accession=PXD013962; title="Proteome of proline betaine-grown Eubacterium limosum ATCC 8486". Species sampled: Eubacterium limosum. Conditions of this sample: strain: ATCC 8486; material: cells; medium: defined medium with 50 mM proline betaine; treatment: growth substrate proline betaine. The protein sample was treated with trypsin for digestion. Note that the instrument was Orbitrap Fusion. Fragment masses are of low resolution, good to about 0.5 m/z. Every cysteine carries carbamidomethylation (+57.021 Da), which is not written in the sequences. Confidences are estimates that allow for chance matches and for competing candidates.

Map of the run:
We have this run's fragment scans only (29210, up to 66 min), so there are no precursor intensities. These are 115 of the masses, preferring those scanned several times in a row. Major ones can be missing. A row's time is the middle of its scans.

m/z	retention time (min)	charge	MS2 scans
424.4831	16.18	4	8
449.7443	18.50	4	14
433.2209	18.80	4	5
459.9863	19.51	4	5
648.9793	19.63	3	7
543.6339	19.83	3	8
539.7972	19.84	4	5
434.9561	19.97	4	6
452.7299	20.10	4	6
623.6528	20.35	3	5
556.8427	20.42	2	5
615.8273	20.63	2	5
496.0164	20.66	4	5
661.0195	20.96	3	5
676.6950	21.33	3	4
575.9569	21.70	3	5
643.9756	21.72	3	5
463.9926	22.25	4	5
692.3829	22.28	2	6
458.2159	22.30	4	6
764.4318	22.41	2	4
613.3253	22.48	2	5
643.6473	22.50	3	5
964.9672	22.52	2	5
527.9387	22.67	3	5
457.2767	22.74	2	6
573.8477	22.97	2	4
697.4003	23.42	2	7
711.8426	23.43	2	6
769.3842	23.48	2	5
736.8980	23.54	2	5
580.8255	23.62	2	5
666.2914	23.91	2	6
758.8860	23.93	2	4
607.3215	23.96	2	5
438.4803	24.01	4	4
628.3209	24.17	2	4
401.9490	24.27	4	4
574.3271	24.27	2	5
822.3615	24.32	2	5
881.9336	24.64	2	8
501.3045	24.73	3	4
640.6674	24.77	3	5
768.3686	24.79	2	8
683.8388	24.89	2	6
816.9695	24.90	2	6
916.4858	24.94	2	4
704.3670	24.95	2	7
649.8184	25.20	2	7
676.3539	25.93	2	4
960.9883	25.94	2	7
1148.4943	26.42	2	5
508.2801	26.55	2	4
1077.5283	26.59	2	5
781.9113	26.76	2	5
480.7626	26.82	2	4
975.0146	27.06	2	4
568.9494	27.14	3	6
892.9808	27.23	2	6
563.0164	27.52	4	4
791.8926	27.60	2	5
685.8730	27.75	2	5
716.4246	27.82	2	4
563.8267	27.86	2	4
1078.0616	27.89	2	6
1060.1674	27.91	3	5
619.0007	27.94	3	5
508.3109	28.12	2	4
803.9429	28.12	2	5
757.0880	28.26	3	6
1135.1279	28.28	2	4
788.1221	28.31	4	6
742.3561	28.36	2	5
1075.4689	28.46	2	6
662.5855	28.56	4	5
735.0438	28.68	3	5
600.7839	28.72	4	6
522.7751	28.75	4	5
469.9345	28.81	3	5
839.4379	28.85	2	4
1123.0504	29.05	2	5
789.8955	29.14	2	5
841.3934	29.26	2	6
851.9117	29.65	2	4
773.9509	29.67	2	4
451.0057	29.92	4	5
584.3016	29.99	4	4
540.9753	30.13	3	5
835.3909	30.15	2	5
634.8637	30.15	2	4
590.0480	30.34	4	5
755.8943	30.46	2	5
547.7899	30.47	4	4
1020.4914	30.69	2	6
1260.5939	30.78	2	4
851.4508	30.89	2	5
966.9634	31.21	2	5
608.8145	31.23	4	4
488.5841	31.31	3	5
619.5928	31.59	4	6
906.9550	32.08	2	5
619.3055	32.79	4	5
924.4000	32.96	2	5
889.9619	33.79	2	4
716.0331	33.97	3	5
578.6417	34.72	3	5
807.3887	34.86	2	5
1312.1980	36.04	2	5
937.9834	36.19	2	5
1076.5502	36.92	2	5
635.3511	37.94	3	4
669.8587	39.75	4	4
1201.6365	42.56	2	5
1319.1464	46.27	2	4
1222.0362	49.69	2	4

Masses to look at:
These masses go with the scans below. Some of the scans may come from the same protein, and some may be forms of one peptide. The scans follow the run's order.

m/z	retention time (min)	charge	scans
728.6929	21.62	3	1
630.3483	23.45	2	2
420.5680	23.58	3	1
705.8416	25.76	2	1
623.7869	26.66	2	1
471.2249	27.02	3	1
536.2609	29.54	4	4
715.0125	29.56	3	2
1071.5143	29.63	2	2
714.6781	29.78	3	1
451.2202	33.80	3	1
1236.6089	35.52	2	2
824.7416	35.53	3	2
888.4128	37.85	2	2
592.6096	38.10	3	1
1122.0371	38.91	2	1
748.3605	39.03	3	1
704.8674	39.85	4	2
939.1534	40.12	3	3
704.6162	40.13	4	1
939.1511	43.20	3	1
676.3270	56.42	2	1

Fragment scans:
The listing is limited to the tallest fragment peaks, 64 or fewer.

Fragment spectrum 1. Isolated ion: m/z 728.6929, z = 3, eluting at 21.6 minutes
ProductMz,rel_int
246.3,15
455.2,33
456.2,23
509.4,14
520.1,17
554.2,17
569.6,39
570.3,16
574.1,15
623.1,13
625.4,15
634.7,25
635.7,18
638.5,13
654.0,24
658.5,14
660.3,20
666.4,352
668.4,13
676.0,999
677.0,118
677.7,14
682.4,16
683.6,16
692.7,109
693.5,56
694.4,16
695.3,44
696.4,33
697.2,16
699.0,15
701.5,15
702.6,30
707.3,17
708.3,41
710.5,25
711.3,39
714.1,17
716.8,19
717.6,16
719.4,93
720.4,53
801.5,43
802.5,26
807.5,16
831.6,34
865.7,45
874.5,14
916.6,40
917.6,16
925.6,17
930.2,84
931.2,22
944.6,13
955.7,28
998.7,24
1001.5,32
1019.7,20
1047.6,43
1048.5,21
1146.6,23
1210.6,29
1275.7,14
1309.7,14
Assignment: TSHEVQKVEVMDYEAYKK
Match confidence: 0.99
Protein: Pyruvate:ferredoxin oxidoreductase (nifJ, A0AAC9W427)
Labelled peaks:
801.5: y(6)
916.6: y(7)
1047.6: y(8)
1146.6: y(9)
930.2: y(15)²⁺
998.7: y(16)²⁺
666.4: y(16)³⁺
695.3: y(17)³⁺
455.2: b(4)
569.6: b(10)²⁺
692.7: b(12)²⁺
955.7: b(16)²⁺
1019.7: b(17)²⁺
802.5: y(6) 13C
917.6: y(7) 13C
1048.5: y(8) 13C

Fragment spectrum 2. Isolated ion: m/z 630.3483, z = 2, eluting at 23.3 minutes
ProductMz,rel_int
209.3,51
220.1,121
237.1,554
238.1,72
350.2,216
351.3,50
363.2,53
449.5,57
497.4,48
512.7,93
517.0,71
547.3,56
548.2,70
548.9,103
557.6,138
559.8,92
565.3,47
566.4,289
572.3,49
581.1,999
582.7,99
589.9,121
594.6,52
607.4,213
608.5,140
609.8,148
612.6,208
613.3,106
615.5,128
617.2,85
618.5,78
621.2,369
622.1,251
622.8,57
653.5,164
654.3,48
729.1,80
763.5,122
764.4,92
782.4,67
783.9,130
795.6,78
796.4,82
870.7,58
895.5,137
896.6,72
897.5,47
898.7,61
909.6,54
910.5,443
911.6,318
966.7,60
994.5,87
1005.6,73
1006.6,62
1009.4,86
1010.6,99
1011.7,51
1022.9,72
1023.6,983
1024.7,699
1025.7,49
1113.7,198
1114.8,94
Assignment: VHLFRPFSEK
Match confidence: 0.99
Protein: Pyruvate:ferredoxin oxidoreductase (nifJ, A0AAC9W427)
Labelled peaks:
363.2: y(3)
607.4: y(5)
763.5: y(6)
910.5: y(7)
1023.6: y(8)
512.7: y(8)²⁺
581.1: y(9)²⁺
237.1: b(2)
350.2: b(3)
497.4: b(4)
653.5: b(5)
1113.7: b(9)
557.6: b(9)²⁺
1005.6: y(8)-H2O
966.7: b(8)-H2O
209.3: a(2)
621.2: p-H2O²⁺
351.3: b(3) 13C
654.3: b(5) 13C
911.6: y(7) 13C
1024.7: y(8) 13C
1114.8: b(9) 13C

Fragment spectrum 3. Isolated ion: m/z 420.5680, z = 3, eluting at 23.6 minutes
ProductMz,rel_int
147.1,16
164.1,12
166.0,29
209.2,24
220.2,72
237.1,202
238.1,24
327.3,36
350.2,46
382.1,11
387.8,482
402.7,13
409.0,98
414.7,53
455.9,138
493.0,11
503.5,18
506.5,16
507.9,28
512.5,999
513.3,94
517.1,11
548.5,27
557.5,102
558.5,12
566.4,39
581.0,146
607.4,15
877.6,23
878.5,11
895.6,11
Same neutral mass as scan 2, in a different charge state and at about the same time. Shared peaks include scan 2's b(2), b(3), b(9)²⁺, y(5), y(8)²⁺ and y(9)²⁺.
Assignment: VHLFRPFSEK
Match confidence: 0.99
Protein: Pyruvate:ferredoxin oxidoreductase (nifJ, A0AAC9W427)
Labelled peaks:
607.4: y(5)
455.9: y(7)²⁺
512.5: y(8)²⁺
581.0: y(9)²⁺
387.8: y(9)³⁺
237.1: b(2)
350.2: b(3)
327.3: b(5)²⁺
557.5: b(9)²⁺
548.5: b(9)-H2O²⁺
209.2: a(2)
414.7: p-H2O³⁺

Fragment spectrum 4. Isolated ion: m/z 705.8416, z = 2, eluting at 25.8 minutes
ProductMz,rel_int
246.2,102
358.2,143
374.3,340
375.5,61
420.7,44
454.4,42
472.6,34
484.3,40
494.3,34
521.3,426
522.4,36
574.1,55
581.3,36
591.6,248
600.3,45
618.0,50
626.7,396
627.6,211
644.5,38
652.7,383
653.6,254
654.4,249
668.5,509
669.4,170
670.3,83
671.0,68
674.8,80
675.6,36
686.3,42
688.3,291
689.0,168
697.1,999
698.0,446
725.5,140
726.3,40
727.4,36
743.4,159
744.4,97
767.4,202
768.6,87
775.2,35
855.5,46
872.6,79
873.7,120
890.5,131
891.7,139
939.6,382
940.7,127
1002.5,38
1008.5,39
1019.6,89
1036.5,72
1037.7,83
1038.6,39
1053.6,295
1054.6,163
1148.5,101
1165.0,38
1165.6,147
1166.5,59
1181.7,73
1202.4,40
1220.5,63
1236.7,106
Assignment: GTAQNGDVFFQAR
Match confidence: 0.99
Protein: Pyruvate:ferredoxin oxidoreductase (nifJ, A0AAC9W427)
Labelled peaks:
246.2: y(2)
374.3: y(3)
521.3: y(4)
668.5: y(5)
767.4: y(6)
939.6: y(8)
1053.6: y(9)
1181.7: y(10)
591.6: y(10)²⁺
626.7: y(11)²⁺
358.2: b(4)
644.5: b(7)
743.4: b(8)
890.5: b(9)
1037.7: b(10)
1165.6: b(11)
1236.7: b(12)
1036.5: y(9)-NH3
454.4: b(5)-H2O
872.6: b(9)-H2O
1019.6: b(10)-H2O
1148.5: b(11)-NH3
697.1: p-H2O²⁺
375.5: y(3) 13C
522.4: y(4) 13C
669.4: y(5) 13C
744.4: b(8) 13C
768.6: y(6) 13C
940.7: y(8) 13C
1038.6: b(10) 13C
1054.6: y(9) 13C
1166.5: b(11) 13C

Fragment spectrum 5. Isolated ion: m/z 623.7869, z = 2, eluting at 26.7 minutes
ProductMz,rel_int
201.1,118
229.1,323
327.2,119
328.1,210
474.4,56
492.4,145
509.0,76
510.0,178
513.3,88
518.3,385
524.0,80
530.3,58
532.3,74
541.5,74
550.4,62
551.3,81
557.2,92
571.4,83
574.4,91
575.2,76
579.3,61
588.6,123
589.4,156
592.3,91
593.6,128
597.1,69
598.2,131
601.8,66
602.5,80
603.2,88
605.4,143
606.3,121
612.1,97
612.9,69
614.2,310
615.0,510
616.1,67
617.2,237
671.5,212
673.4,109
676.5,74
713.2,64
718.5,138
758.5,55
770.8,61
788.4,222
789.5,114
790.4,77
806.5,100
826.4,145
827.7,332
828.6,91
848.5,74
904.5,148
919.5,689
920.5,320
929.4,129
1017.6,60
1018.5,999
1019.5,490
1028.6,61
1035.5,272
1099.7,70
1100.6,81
Assignment: VEVMDYEAYK
Match confidence: 0.99
Protein: Pyruvate:ferredoxin oxidoreductase (nifJ, A0AAC9W427)
Labelled peaks:
673.4: y(5)
788.4: y(6)
919.5: y(7)
1018.5: y(8)
229.1: b(2)
328.1: b(3)
1100.6: b(9)
492.4: y(4)-H2O
848.5: b(7)-H2O
201.1: a(2)
510.0: y(8)²⁺ or y(4)
574.4: b(5) or y(9)²⁺
615.0: p-H2O²⁺
789.5: y(6) 13C
920.5: y(7) 13C
1019.5: y(8) 13C

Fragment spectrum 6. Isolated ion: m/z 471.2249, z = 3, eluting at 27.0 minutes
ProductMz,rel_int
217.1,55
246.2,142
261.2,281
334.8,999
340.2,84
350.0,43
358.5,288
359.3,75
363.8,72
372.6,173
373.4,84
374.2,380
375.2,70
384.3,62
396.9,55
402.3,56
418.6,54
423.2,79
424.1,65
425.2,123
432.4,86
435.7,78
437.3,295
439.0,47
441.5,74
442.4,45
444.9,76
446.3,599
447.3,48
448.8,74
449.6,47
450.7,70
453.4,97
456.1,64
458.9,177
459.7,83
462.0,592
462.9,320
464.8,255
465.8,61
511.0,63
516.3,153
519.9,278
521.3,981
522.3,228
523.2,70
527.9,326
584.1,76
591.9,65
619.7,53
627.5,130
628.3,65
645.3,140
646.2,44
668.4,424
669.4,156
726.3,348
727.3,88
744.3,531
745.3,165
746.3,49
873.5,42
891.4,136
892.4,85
Relative to scan 4, this peptide measures about 0.98 Da heavier. The peaks in common include scan 4's y(2), y(3), y(4), y(5) and y(10)²⁺.
Assignment: GTAQN[+0.9840]GDVFFQAR
Match confidence: 0.95
Protein: Pyruvate:ferredoxin oxidoreductase (nifJ, A0AAC9W427)
Labelled peaks:
246.2: y(2)
374.2: y(3)
521.3: y(4)
261.2: y(4)²⁺
668.4: y(5)
334.8: y(5)²⁺
384.3: y(6)²⁺
527.9: y(9)²⁺
591.9: y(10)²⁺
627.5: y(11)²⁺
645.3: b(7)
744.3: b(8)
372.6: b(8)²⁺
891.4: b(9)
446.3: b(9)²⁺
519.9: b(10)²⁺
340.2: b(4)-H2O
726.3: b(8)-H2O
437.3: b(9)-H2O²⁺
375.2: y(3) 13C
522.3: y(4) 13C
646.2: b(7) 13C
669.4: y(5) 13C
727.3: b(8)-H2O 13C
745.3: b(8) 13C
892.4: b(9) 13C

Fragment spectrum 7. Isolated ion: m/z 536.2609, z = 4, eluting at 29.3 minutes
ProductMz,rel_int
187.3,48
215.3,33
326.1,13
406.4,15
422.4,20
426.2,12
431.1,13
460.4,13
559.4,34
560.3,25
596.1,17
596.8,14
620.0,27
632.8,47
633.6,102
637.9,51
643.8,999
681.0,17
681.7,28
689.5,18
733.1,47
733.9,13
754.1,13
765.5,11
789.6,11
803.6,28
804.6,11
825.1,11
Assignment: TLAAHALSIFGDHGDVMACR
Match confidence: 0.99
Protein: Pyruvate:ferredoxin oxidoreductase (nifJ, A0AAC9W427)
Labelled peaks:
559.4: y(10)²⁺
632.8: y(11)²⁺
733.1: y(13)²⁺
620.0: y(17)³⁺
215.3: b(2)
803.6: b(16)²⁺
187.3: a(2)

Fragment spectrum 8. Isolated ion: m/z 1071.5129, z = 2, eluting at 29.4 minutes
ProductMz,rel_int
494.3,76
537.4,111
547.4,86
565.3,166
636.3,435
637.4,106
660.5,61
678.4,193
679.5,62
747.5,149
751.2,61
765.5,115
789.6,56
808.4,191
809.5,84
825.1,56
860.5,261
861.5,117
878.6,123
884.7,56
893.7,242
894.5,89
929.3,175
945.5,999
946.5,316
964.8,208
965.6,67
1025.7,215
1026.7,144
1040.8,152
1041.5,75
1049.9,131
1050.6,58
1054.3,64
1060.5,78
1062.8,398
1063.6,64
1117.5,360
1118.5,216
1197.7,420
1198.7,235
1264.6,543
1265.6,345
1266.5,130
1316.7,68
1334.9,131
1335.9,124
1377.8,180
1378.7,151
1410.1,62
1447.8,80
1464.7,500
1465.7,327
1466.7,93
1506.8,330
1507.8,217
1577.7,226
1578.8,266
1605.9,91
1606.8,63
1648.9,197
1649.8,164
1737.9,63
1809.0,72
Assignment: TLAAHALSIFGDHGDVMACR
Match confidence: 0.99
Protein: Pyruvate:ferredoxin oxidoreductase (nifJ, A0AAC9W427)
Labelled peaks:
636.3: y(5)
808.4: y(7)
945.5: y(8)
1060.5: y(9)
1117.5: y(10)
1264.6: y(11)
1377.8: y(12)
1464.7: y(13)
1577.7: y(14)
789.6: y(14)²⁺
1648.9: y(15)
825.1: y(15)²⁺
893.7: y(16)²⁺
929.3: y(17)²⁺
964.8: y(18)²⁺
494.3: b(5)
565.3: b(6)
678.4: b(7)
765.5: b(8)
878.6: b(9)
1025.7: b(10)
1197.7: b(12)
1334.9: b(13)
1506.8: b(15)
1605.9: b(16)
547.4: b(6)-H2O
660.5: b(7)-H2O
747.5: b(8)-H2O
860.5: b(9)-H2O
1316.7: b(13)-H2O
537.4: y(4) or a(6)
1062.8: p-H2O²⁺
637.4: y(5) 13C
679.5: b(7) 13C
809.5: y(7) 13C
861.5: b(9)-H2O 13C
946.5: y(8) 13C
1026.7: b(10) 13C
1118.5: y(10) 13C
1198.7: b(12) 13C
1265.6: y(11) 13C
1335.9: b(13) 13C
1378.7: y(12) 13C
1465.7: y(13) 13C
1507.8: b(15) 13C
1578.8: y(14) 13C
1606.8: b(16) 13C
1649.8: y(15) 13C

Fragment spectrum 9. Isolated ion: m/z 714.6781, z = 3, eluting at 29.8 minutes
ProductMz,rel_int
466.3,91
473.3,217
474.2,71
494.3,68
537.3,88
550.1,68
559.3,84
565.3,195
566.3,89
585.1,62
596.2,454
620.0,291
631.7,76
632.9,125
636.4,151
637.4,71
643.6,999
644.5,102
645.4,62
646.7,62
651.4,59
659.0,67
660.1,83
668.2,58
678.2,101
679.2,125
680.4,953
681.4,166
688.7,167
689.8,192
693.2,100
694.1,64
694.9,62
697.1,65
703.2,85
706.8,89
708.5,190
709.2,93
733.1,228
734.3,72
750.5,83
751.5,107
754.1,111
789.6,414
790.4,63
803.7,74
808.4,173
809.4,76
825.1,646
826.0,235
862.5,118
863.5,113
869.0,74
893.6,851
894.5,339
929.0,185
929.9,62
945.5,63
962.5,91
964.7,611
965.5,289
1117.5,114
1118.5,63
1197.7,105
The same neutral mass as scan 8, at another charge and at about the same time. Shared peaks include scan 8's y(7), y(8), y(10), y(14)²⁺, y(15)²⁺, y(16)²⁺, y(17)²⁺ and y(18)²⁺.
Assignment: TLAAHALSIFGDHGDVMACR
Match confidence: 0.99
Protein: Pyruvate:ferredoxin oxidoreductase (nifJ, A0AAC9W427)
Labelled peaks:
537.3: y(4)
636.4: y(5)
751.5: y(6)
808.4: y(7)
945.5: y(8)
473.3: y(8)²⁺
1117.5: y(10)
559.3: y(10)²⁺
632.9: y(11)²⁺
689.8: y(12)²⁺
733.1: y(13)²⁺
789.6: y(14)²⁺
825.1: y(15)²⁺
893.6: y(16)²⁺
596.2: y(16)³⁺
929.0: y(17)²⁺
620.0: y(17)³⁺
964.7: y(18)²⁺
643.6: y(18)³⁺
494.3: b(5)
565.3: b(6)
678.2: b(7)
1197.7: b(12)
668.2: b(13)²⁺
754.1: b(15)²⁺
803.7: b(16)²⁺
869.0: b(17)²⁺
734.3: y(6)-NH3
659.0: b(13)-H2O²⁺
466.3: a(5)
566.3: b(6) 13C
637.4: y(5) 13C
809.4: y(7) 13C
1118.5: y(10) 13C

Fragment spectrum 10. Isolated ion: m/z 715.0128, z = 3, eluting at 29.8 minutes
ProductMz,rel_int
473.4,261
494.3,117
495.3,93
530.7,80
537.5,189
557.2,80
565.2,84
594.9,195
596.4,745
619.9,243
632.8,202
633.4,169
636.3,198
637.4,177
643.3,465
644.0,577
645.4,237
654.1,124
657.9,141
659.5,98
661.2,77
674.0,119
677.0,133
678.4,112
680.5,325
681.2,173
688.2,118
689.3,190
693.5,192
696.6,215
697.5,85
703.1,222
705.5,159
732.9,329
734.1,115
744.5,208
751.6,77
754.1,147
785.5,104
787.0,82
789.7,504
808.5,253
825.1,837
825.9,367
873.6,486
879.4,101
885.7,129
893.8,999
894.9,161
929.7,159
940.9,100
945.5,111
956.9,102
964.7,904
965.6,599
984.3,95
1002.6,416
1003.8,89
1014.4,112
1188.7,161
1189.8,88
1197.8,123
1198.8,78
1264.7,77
Assignment: TLAAHALSIFGDHGDVMACR isolated at M+1
Match confidence: 0.99
Protein: Pyruvate:ferredoxin oxidoreductase (nifJ, A0AAC9W427)
Labelled peaks:
636.3: y(5)
751.6: y(6)
808.5: y(7)
945.5: y(8)
473.4: y(8)²⁺
1264.7: y(11)
632.8: y(11)²⁺
689.3: y(12)²⁺
732.9: y(13)²⁺
789.7: y(14)²⁺
825.1: y(15)²⁺
893.8: y(16)²⁺
596.4: y(16)³⁺
619.9: y(17)³⁺
964.7: y(18)²⁺
643.3: y(18)³⁺
494.3: b(5)
565.2: b(6)
678.4: b(7)
1197.8: b(12)
696.6: b(14)²⁺
754.1: b(15)²⁺
984.3: b(19)²⁺
1198.8: b(12) 13C

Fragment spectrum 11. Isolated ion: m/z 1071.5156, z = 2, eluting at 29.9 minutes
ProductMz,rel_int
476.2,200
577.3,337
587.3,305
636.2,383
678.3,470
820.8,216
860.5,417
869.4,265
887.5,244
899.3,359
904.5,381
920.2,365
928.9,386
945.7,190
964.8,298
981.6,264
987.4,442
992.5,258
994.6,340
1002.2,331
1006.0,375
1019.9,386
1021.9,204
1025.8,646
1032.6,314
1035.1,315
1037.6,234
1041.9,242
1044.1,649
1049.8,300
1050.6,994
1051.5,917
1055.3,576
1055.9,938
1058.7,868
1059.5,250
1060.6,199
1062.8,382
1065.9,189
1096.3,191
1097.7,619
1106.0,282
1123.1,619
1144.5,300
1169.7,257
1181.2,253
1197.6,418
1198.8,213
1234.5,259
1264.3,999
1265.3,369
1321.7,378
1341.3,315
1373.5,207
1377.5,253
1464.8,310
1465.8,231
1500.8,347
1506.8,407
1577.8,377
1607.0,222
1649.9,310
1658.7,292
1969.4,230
The same neutral mass as scan 9, at another charge and at about the same time. Shared peaks include scan 9's b(7), b(12), y(5), y(17)²⁺ and y(18)²⁺.
Assignment: TLAAHALSIFGDHGDVMACR
Match confidence: 0.99
Protein: Pyruvate:ferredoxin oxidoreductase (nifJ, A0AAC9W427)
Labelled peaks:
636.2: y(5)
1264.3: y(11)
1377.5: y(12)
1464.8: y(13)
1577.8: y(14)
928.9: y(17)²⁺
964.8: y(18)²⁺
678.3: b(7)
1197.6: b(12)
1506.8: b(15)
904.5: b(18)²⁺
476.2: b(5)-H2O
860.5: b(9)-H2O
1169.7: a(12)
1062.8: p-H2O²⁺
1198.8: b(12) 13C
1265.3: y(11) 13C
1465.8: y(13) 13C

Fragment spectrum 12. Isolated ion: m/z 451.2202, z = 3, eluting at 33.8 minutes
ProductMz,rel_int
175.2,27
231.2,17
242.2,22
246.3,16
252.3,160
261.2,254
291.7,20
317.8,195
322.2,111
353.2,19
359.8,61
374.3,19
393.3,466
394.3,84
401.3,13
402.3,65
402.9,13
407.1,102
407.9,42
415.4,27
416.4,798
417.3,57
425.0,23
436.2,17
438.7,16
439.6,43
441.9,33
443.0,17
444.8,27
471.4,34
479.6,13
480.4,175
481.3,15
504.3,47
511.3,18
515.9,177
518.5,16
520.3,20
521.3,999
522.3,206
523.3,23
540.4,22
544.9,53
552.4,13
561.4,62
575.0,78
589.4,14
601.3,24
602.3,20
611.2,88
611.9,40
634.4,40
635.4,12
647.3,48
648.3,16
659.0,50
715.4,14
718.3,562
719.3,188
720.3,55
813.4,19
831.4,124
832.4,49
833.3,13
Assignment: MVDWDAIQAFR
Match confidence: 0.99
Protein: Pyruvate:ferredoxin oxidoreductase (nifJ, A0AAC9W427)
Labelled peaks:
175.2: y(1)
322.2: y(2)
393.3: y(3)
521.3: y(4)
261.2: y(4)²⁺
634.4: y(5)
317.8: y(5)²⁺
561.4: y(9)²⁺
611.2: y(10)²⁺
647.3: b(5)
718.3: b(6)
359.8: b(6)²⁺
831.4: b(7)
416.4: b(7)²⁺
480.4: b(8)²⁺
515.9: b(9)²⁺
407.1: b(7)-H2O²⁺
471.4: b(8)-H2O²⁺
394.3: y(3) 13C
522.3: y(4) 13C
635.4: y(5) 13C
648.3: b(5) 13C
719.3: b(6) 13C
832.4: b(7) 13C

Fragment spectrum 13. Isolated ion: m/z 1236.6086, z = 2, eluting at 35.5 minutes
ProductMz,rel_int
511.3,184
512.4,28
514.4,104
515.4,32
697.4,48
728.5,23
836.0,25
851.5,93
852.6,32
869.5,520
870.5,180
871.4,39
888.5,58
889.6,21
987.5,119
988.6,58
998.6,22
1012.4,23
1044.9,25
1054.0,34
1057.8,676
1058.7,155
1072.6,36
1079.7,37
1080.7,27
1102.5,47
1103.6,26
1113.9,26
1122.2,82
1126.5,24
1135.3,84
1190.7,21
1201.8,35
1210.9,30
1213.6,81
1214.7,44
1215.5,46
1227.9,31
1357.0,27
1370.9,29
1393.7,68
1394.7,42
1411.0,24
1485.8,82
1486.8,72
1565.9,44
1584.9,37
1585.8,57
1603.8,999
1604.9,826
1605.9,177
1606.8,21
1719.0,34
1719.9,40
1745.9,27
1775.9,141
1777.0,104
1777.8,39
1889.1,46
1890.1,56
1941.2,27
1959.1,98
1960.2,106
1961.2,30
Assignment: TKEPGALGDPLYQDVCTIFYGK
Match confidence: 0.99
Protein: Pyruvate:ferredoxin oxidoreductase (nifJ, A0AAC9W427)
Labelled peaks:
514.4: y(4)
728.5: y(6)
888.5: y(7)
987.5: y(8)
1102.5: y(9)
1393.7: y(11)
1603.8: y(13)
1719.0: y(14)
1775.9: y(15)
1889.1: y(16)
1057.8: y(19)²⁺
1122.2: y(20)²⁺
869.5: b(9)
1079.7: b(11)
1370.9: b(13)
1485.8: b(14)
1584.9: b(15)
1959.1: b(18)
1135.3: b(20)²⁺
1213.6: y(10)-NH3
1585.8: y(13)-H2O
851.5: b(9)-H2O
515.4: y(4) 13C
889.6: y(7) 13C
988.6: y(8) 13C
1080.7: b(11) 13C
1103.6: y(9) 13C
1394.7: y(11) 13C
1486.8: b(14) 13C
1604.9: y(13) 13C
1719.9: y(14) 13C
1777.0: y(15) 13C
1890.1: y(16) 13C
1960.2: b(18) 13C

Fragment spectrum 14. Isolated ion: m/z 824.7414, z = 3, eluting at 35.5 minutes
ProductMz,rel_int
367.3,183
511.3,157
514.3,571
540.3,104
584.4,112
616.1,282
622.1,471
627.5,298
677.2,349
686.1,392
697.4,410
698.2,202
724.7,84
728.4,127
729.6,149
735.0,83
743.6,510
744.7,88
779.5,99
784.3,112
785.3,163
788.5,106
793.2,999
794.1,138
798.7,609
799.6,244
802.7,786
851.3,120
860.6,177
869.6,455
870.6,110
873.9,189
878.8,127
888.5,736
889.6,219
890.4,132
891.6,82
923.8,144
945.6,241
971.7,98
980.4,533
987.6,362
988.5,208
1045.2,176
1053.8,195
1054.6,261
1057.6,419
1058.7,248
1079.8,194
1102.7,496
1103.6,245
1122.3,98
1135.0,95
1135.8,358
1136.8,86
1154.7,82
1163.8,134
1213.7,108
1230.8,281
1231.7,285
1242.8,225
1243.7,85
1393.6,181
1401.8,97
Same neutral mass as scan 13, at another charge and at about the same time. The peaks in common include scan 13's y(4), y(6), y(7), y(8), y(9), y(11), y(19)²⁺ and y(20)²⁺.
Assignment: TKEPGALGDPLYQDVCTIFYGK
Match confidence: 0.99
Protein: Pyruvate:ferredoxin oxidoreductase (nifJ, A0AAC9W427)
Labelled peaks:
367.3: y(3)
514.3: y(4)
627.5: y(5)
728.4: y(6)
888.5: y(7)
987.6: y(8)
1102.7: y(9)
1230.8: y(10)
616.1: y(10)²⁺
1393.6: y(11)
802.7: y(13)²⁺
1057.6: y(19)²⁺
1122.3: y(20)²⁺
584.4: b(6)
869.6: b(9)
1079.8: b(11)
540.3: b(11)²⁺
1242.8: b(12)
622.1: b(12)²⁺
686.1: b(13)²⁺
743.6: b(14)²⁺
793.2: b(15)²⁺
923.8: b(17)²⁺
1053.8: b(19)²⁺
1135.0: b(20)²⁺
1163.8: b(21)²⁺
1213.7: y(10)-NH3
677.2: b(13)-H2O²⁺
1154.7: b(21)-H2O²⁺
697.4: y(11)²⁺ or b(7)
980.4: b(18)²⁺ or y(17)²⁺
870.6: b(9) 13C
889.6: y(7) 13C
988.5: y(8) 13C
1103.6: y(9) 13C
1243.7: b(12) 13C

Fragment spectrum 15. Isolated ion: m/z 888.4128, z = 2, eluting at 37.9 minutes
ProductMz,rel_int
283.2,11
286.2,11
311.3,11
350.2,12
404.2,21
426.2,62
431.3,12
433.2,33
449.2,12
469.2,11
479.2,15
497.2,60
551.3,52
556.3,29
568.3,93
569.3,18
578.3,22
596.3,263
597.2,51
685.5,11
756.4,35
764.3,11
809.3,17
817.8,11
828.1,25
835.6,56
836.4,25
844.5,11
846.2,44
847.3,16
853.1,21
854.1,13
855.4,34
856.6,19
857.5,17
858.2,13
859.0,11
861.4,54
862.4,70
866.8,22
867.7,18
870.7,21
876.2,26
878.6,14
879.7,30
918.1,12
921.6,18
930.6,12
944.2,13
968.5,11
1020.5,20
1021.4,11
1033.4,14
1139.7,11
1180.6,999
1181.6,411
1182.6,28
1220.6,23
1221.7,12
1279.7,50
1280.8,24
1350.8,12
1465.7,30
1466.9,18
Assignment: FYDAVPDIVAEYMDK
Match confidence: 0.99
Protein: Pyruvate:ferredoxin oxidoreductase (nifJ, A0AAC9W427)
Labelled peaks:
556.3: y(4)
756.4: y(6)
855.4: y(7)
1180.6: y(10)
1279.7: y(11)
1465.7: y(13)
426.2: b(3)
497.2: b(4)
596.3: b(5)
1020.5: b(9)
1220.6: b(11)
578.3: b(5)-H2O
568.3: a(5)
879.7: p-H2O²⁺
597.2: b(5) 13C
1021.4: b(9) 13C
1181.6: y(10) 13C
1221.7: b(11) 13C
1280.8: y(11) 13C
1466.9: y(13) 13C

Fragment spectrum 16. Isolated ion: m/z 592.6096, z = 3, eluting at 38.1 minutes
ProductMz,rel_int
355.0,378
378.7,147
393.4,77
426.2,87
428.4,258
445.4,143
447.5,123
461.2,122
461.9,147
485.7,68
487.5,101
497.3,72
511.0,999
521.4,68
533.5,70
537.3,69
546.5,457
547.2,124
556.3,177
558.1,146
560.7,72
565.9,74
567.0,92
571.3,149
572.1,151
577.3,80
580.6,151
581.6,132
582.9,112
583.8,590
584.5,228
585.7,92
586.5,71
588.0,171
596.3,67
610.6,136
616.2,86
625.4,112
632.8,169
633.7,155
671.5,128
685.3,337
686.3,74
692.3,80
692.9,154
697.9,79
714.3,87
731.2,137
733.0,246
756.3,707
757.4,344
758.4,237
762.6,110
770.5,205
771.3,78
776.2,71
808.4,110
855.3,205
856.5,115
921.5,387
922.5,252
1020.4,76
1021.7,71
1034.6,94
The same neutral mass as scan 15, in a different charge state and at about the same time. Shared peaks include scan 15's b(3), b(4), b(5), b(9), y(4), y(6) and y(7).
Assignment: FYDAVPDIVAEYMDK
Match confidence: 0.99
Protein: Pyruvate:ferredoxin oxidoreductase (nifJ, A0AAC9W427)
Labelled peaks:
556.3: y(4)
685.3: y(5)
756.3: y(6)
378.7: y(6)²⁺
855.3: y(7)
428.4: y(7)²⁺
426.2: b(3)
497.3: b(4)
596.3: b(5)
808.4: b(7)
921.5: b(8)
461.2: b(8)²⁺
1020.4: b(9)
511.0: b(9)²⁺
546.5: b(10)²⁺
692.3: b(12)²⁺
537.3: b(10)-H2O²⁺
686.3: y(5) 13C
757.4: y(6) 13C
856.5: y(7) 13C
922.5: b(8) 13C

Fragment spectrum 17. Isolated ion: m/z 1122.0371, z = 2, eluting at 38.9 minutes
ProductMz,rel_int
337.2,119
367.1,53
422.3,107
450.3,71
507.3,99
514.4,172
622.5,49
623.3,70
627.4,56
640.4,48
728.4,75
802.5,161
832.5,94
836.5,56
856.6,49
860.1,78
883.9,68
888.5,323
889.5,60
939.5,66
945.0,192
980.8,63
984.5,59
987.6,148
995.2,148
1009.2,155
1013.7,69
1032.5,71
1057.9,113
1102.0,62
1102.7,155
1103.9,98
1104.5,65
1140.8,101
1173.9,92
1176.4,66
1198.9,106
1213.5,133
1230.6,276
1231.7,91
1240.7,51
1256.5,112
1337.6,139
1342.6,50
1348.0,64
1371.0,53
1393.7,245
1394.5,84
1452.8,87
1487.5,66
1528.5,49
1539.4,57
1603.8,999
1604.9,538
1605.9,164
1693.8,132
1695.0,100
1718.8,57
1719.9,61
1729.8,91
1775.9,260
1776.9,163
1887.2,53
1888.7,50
Against scan 14, this peptide measures about 229.14 Da lighter. The peaks in common include scan 14's y(6), y(7), y(8), y(9), y(10), y(11), y(13)²⁺ and y(19)²⁺. Shifted by that mass: scan 14's b(9) to 640.4 (b(7) here), b(12) to 1013.7 (b(10) here).
Assignment: EPGALGDPLYQDVCTIFYGK
Match confidence: 0.99
Protein: Pyruvate:ferredoxin oxidoreductase (nifJ, A0AAC9W427)
Labelled peaks:
367.1: y(3)
514.4: y(4)
627.4: y(5)
728.4: y(6)
888.5: y(7)
987.6: y(8)
1102.7: y(9)
1230.6: y(10)
1393.7: y(11)
1603.8: y(13)
802.5: y(13)²⁺
1718.8: y(14)
860.1: y(14)²⁺
1775.9: y(15)
945.0: y(16)²⁺
980.8: y(17)²⁺
1009.2: y(18)²⁺
1057.9: y(19)²⁺
640.4: b(7)
1013.7: b(10)
1256.5: b(12)
1729.8: b(16)
1213.5: y(10)-NH3
337.2: b(4)-H2O
450.3: b(5)-H2O
507.3: b(6)-H2O
622.5: b(7)-H2O
623.3: b(7)-NH3
832.5: b(9)-H2O
1337.6: b(13)-H2O
889.5: y(7) 13C
1103.9: y(9) 13C
1231.7: y(10) 13C
1394.5: y(11) 13C
1604.9: y(13) 13C
1719.9: y(14) 13C
1776.9: y(15) 13C

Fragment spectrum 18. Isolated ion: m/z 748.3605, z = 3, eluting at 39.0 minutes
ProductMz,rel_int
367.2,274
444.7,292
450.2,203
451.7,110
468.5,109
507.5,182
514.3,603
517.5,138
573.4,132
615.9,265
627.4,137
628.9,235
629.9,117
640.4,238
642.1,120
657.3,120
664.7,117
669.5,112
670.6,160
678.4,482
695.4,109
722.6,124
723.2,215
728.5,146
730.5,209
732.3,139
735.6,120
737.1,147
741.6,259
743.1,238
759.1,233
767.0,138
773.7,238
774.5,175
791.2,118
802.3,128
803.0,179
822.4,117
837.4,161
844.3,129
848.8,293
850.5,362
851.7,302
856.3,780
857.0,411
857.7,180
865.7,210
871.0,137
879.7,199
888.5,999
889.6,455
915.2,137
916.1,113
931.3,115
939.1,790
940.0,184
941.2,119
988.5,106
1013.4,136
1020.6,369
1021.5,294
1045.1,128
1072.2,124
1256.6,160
The same neutral mass as scan 17, in a different charge state and at about the same time. Shared peaks include that scan's b(7), b(10), b(12), y(3), y(4), y(5), y(6) and y(7).
Assignment: EPGALGDPLYQDVCTIFYGK
Match confidence: 0.99
Protein: Pyruvate:ferredoxin oxidoreductase (nifJ, A0AAC9W427)
Labelled peaks:
367.2: y(3)
514.3: y(4)
627.4: y(5)
728.5: y(6)
888.5: y(7)
615.9: y(10)²⁺
468.5: b(5)
640.4: b(7)
850.5: b(9)
1013.4: b(10)
507.5: b(10)²⁺
1256.6: b(12)
628.9: b(12)²⁺
678.4: b(13)²⁺
865.7: b(16)²⁺
939.1: b(17)²⁺
1020.6: b(18)²⁺
450.2: b(5)-H2O
669.5: b(13)-H2O²⁺
856.3: b(16)-H2O²⁺
889.6: y(7) 13C

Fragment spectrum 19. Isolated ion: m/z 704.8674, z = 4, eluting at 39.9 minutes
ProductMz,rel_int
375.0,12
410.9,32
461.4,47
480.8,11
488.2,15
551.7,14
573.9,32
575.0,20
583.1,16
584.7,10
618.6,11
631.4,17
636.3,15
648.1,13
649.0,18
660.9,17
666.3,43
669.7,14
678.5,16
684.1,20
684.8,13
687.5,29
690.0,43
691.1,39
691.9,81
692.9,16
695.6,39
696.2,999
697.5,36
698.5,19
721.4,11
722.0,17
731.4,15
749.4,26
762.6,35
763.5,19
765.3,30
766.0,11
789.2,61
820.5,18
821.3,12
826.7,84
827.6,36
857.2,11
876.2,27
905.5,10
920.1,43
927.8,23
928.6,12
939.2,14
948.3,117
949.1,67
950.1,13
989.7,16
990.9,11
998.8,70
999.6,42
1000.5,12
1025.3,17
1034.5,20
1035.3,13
Assignment: QTGFAMLATGSVQEVMDLGGVAHLAAIK isolated at M+1
Match confidence: 0.90
Protein: Pyruvate:ferredoxin oxidoreductase (nifJ, A0AAC9W427)
Labelled peaks:
762.6: y(15)²⁺
876.2: y(17)²⁺
948.3: y(19)²⁺
998.8: y(20)²⁺
666.3: y(20)³⁺
749.4: b(7)
826.7: y(16)²⁺ or b(16)²⁺

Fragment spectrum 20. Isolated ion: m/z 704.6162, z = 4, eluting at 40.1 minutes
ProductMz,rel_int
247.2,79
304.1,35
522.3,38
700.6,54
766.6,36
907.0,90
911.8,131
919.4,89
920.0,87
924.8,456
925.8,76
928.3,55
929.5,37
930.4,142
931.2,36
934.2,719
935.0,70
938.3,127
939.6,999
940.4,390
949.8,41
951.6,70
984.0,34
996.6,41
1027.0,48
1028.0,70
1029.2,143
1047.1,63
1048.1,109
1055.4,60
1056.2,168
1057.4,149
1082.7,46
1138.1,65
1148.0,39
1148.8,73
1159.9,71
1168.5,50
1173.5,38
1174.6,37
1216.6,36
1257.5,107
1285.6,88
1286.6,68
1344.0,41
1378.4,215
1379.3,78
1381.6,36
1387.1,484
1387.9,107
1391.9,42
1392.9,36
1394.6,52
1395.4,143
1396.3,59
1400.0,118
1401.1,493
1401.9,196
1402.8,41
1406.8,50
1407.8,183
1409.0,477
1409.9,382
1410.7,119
Assignment: QTGFAMLATGSVQEVMDLGGVAHLAAIK
Match confidence: 0.60
Protein: Pyruvate:ferredoxin oxidoreductase (nifJ, A0AAC9W427), if the peptide is right
Labelled peaks:
1394.6: y(14)
1047.1: b(21)²⁺
1082.7: b(22)²⁺
919.4: y(18)²⁺ or y(10)-NH3

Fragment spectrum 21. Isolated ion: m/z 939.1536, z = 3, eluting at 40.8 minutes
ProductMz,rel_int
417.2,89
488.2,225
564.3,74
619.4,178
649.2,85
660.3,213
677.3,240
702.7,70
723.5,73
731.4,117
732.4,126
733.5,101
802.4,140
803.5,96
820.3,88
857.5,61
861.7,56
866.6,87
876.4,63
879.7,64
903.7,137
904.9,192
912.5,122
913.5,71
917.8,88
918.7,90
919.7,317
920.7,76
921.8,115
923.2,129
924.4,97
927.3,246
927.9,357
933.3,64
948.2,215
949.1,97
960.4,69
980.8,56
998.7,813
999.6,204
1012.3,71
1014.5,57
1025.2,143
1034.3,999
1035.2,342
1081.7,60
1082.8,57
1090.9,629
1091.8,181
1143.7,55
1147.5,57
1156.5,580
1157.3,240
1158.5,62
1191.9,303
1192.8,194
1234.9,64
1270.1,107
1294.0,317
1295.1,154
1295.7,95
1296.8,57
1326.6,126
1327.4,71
Assignment: QTGFAMLATGSVQEVMDLGGVAHLAAIK
Match confidence: 0.90
Protein: Pyruvate:ferredoxin oxidoreductase (nifJ, A0AAC9W427)
Labelled peaks:
723.5: y(7)
879.7: y(9)
1295.7: y(13)
919.7: y(18)²⁺
948.2: y(19)²⁺
998.7: y(20)²⁺
1034.3: y(21)²⁺
1090.9: y(22)²⁺
1156.5: y(23)²⁺
1191.9: y(24)²⁺
1294.0: y(26)²⁺
820.3: b(8)
1025.2: y(21)-H2O²⁺
1081.7: y(22)-H2O²⁺
417.2: b(4)-NH3
488.2: b(5)-NH3
731.4: b(7)-H2O
732.4: b(7)-NH3
802.4: b(8)-H2O
933.3: p-H2O³⁺
1296.8: y(13) 13C

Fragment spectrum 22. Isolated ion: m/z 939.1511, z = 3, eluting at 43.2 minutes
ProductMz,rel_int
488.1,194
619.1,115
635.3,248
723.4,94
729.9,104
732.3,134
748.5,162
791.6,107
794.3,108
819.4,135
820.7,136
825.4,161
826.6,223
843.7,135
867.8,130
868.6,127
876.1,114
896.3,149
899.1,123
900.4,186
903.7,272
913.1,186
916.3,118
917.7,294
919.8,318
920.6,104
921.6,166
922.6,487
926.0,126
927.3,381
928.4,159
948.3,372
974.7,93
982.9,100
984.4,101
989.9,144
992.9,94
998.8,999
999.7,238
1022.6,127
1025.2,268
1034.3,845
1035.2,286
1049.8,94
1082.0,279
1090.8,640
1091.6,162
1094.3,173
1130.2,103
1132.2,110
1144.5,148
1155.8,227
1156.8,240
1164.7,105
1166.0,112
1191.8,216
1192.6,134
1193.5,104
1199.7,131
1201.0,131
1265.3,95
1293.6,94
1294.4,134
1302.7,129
The same precursor as scan 21, but 2 min later. Recurring here: that scan's y(7), y(18)²⁺, y(19)²⁺, y(20)²⁺, y(21)²⁺, y(22)²⁺, y(24)²⁺ and y(26)²⁺.
Assignment: QTGFAMLATGSVQEVMDLGGVAHLAAIK
Match confidence: 0.90
Protein: Pyruvate:ferredoxin oxidoreductase (nifJ, A0AAC9W427)
Labelled peaks:
723.4: y(7)
1049.8: y(11)
1164.7: y(12)
876.1: y(17)²⁺
919.8: y(18)²⁺
948.3: y(19)²⁺
998.8: y(20)²⁺
1034.3: y(21)²⁺
1090.8: y(22)²⁺
1191.8: y(24)²⁺
1265.3: y(25)²⁺
1293.6: y(26)²⁺
921.6: b(9)
826.6: y(16)²⁺ or b(16)²⁺

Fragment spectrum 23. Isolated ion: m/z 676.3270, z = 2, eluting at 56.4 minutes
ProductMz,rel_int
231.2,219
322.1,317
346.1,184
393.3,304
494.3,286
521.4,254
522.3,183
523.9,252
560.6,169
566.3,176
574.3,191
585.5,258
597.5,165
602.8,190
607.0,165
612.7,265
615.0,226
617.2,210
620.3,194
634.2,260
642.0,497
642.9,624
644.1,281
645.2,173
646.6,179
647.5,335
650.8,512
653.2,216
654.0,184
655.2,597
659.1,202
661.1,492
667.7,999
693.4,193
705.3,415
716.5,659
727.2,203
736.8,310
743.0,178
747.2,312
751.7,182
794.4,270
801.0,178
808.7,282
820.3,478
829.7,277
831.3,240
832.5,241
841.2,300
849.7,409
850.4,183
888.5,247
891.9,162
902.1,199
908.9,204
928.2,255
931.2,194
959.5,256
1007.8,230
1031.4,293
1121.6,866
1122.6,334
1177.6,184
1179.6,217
The same neutral mass as scan 12, in a different charge state, but 23 min later. Shared peaks include that scan's b(5), b(7), y(2), y(3), y(4) and y(5).
Assignment: MVDWDAIQAFR
Match confidence: 0.99
Protein: Pyruvate:ferredoxin oxidoreductase (nifJ, A0AAC9W427)
Labelled peaks:
322.1: y(2)
393.3: y(3)
521.4: y(4)
634.2: y(5)
705.3: y(6)
820.3: y(7)
1121.6: y(9)
231.2: b(2)
346.1: b(3)
647.5: b(5)
831.3: b(7)
959.5: b(8)
1177.6: b(10)
667.7: p-H2O²⁺
1122.6: y(9) 13C

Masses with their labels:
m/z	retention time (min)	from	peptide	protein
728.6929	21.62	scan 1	TSHEVQKVEVMDYEAYKK	nifJ
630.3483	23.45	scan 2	VHLFRPFSEK	nifJ
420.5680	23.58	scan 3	VHLFRPFSEK	nifJ
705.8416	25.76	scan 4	GTAQNGDVFFQAR	nifJ
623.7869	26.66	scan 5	VEVMDYEAYK	nifJ
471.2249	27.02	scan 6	GTAQN[+0.9840]GDVFFQAR	nifJ
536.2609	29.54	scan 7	TLAAHALSIFGDHGDVMACR	nifJ
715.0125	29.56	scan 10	TLAAHALSIFGDHGDVMACR isolated at M+1	nifJ
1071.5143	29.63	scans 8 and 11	TLAAHALSIFGDHGDVMACR	nifJ
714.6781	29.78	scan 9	TLAAHALSIFGDHGDVMACR	nifJ
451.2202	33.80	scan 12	MVDWDAIQAFR	nifJ
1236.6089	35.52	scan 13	TKEPGALGDPLYQDVCTIFYGK	nifJ
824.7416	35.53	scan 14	TKEPGALGDPLYQDVCTIFYGK	nifJ
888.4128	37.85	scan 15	FYDAVPDIVAEYMDK	nifJ
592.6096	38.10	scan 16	FYDAVPDIVAEYMDK	nifJ
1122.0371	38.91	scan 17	EPGALGDPLYQDVCTIFYGK	nifJ
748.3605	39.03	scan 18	EPGALGDPLYQDVCTIFYGK	nifJ
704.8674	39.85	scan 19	QTGFAMLATGSVQEVMDLGGVAHLAAIK isolated at M+1	nifJ
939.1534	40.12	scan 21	QTGFAMLATGSVQEVMDLGGVAHLAAIK	nifJ
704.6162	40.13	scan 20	QTGFAMLATGSVQEVMDLGGVAHLAAIK (uncertain)	nifJ, if the peptide is right
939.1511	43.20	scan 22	QTGFAMLATGSVQEVMDLGGVAHLAAIK	nifJ
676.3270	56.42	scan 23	MVDWDAIQAFR	nifJ

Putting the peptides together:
- Scans 1, 2, 3, 4, 5, 6, 7, 8, 9, 10, 11, 12, 13, 14, 15, 16, 17, 18, 19, 21, 22 and 23: 10 peptides of Pyruvate:ferredoxin oxidoreductase (nifJ, A0AAC9W427). These scans cover residues 115-162, 176-204, 217-229, 235-249, 302-311 and 330-351 of its 1178 residues. Scan 20 may belong here too.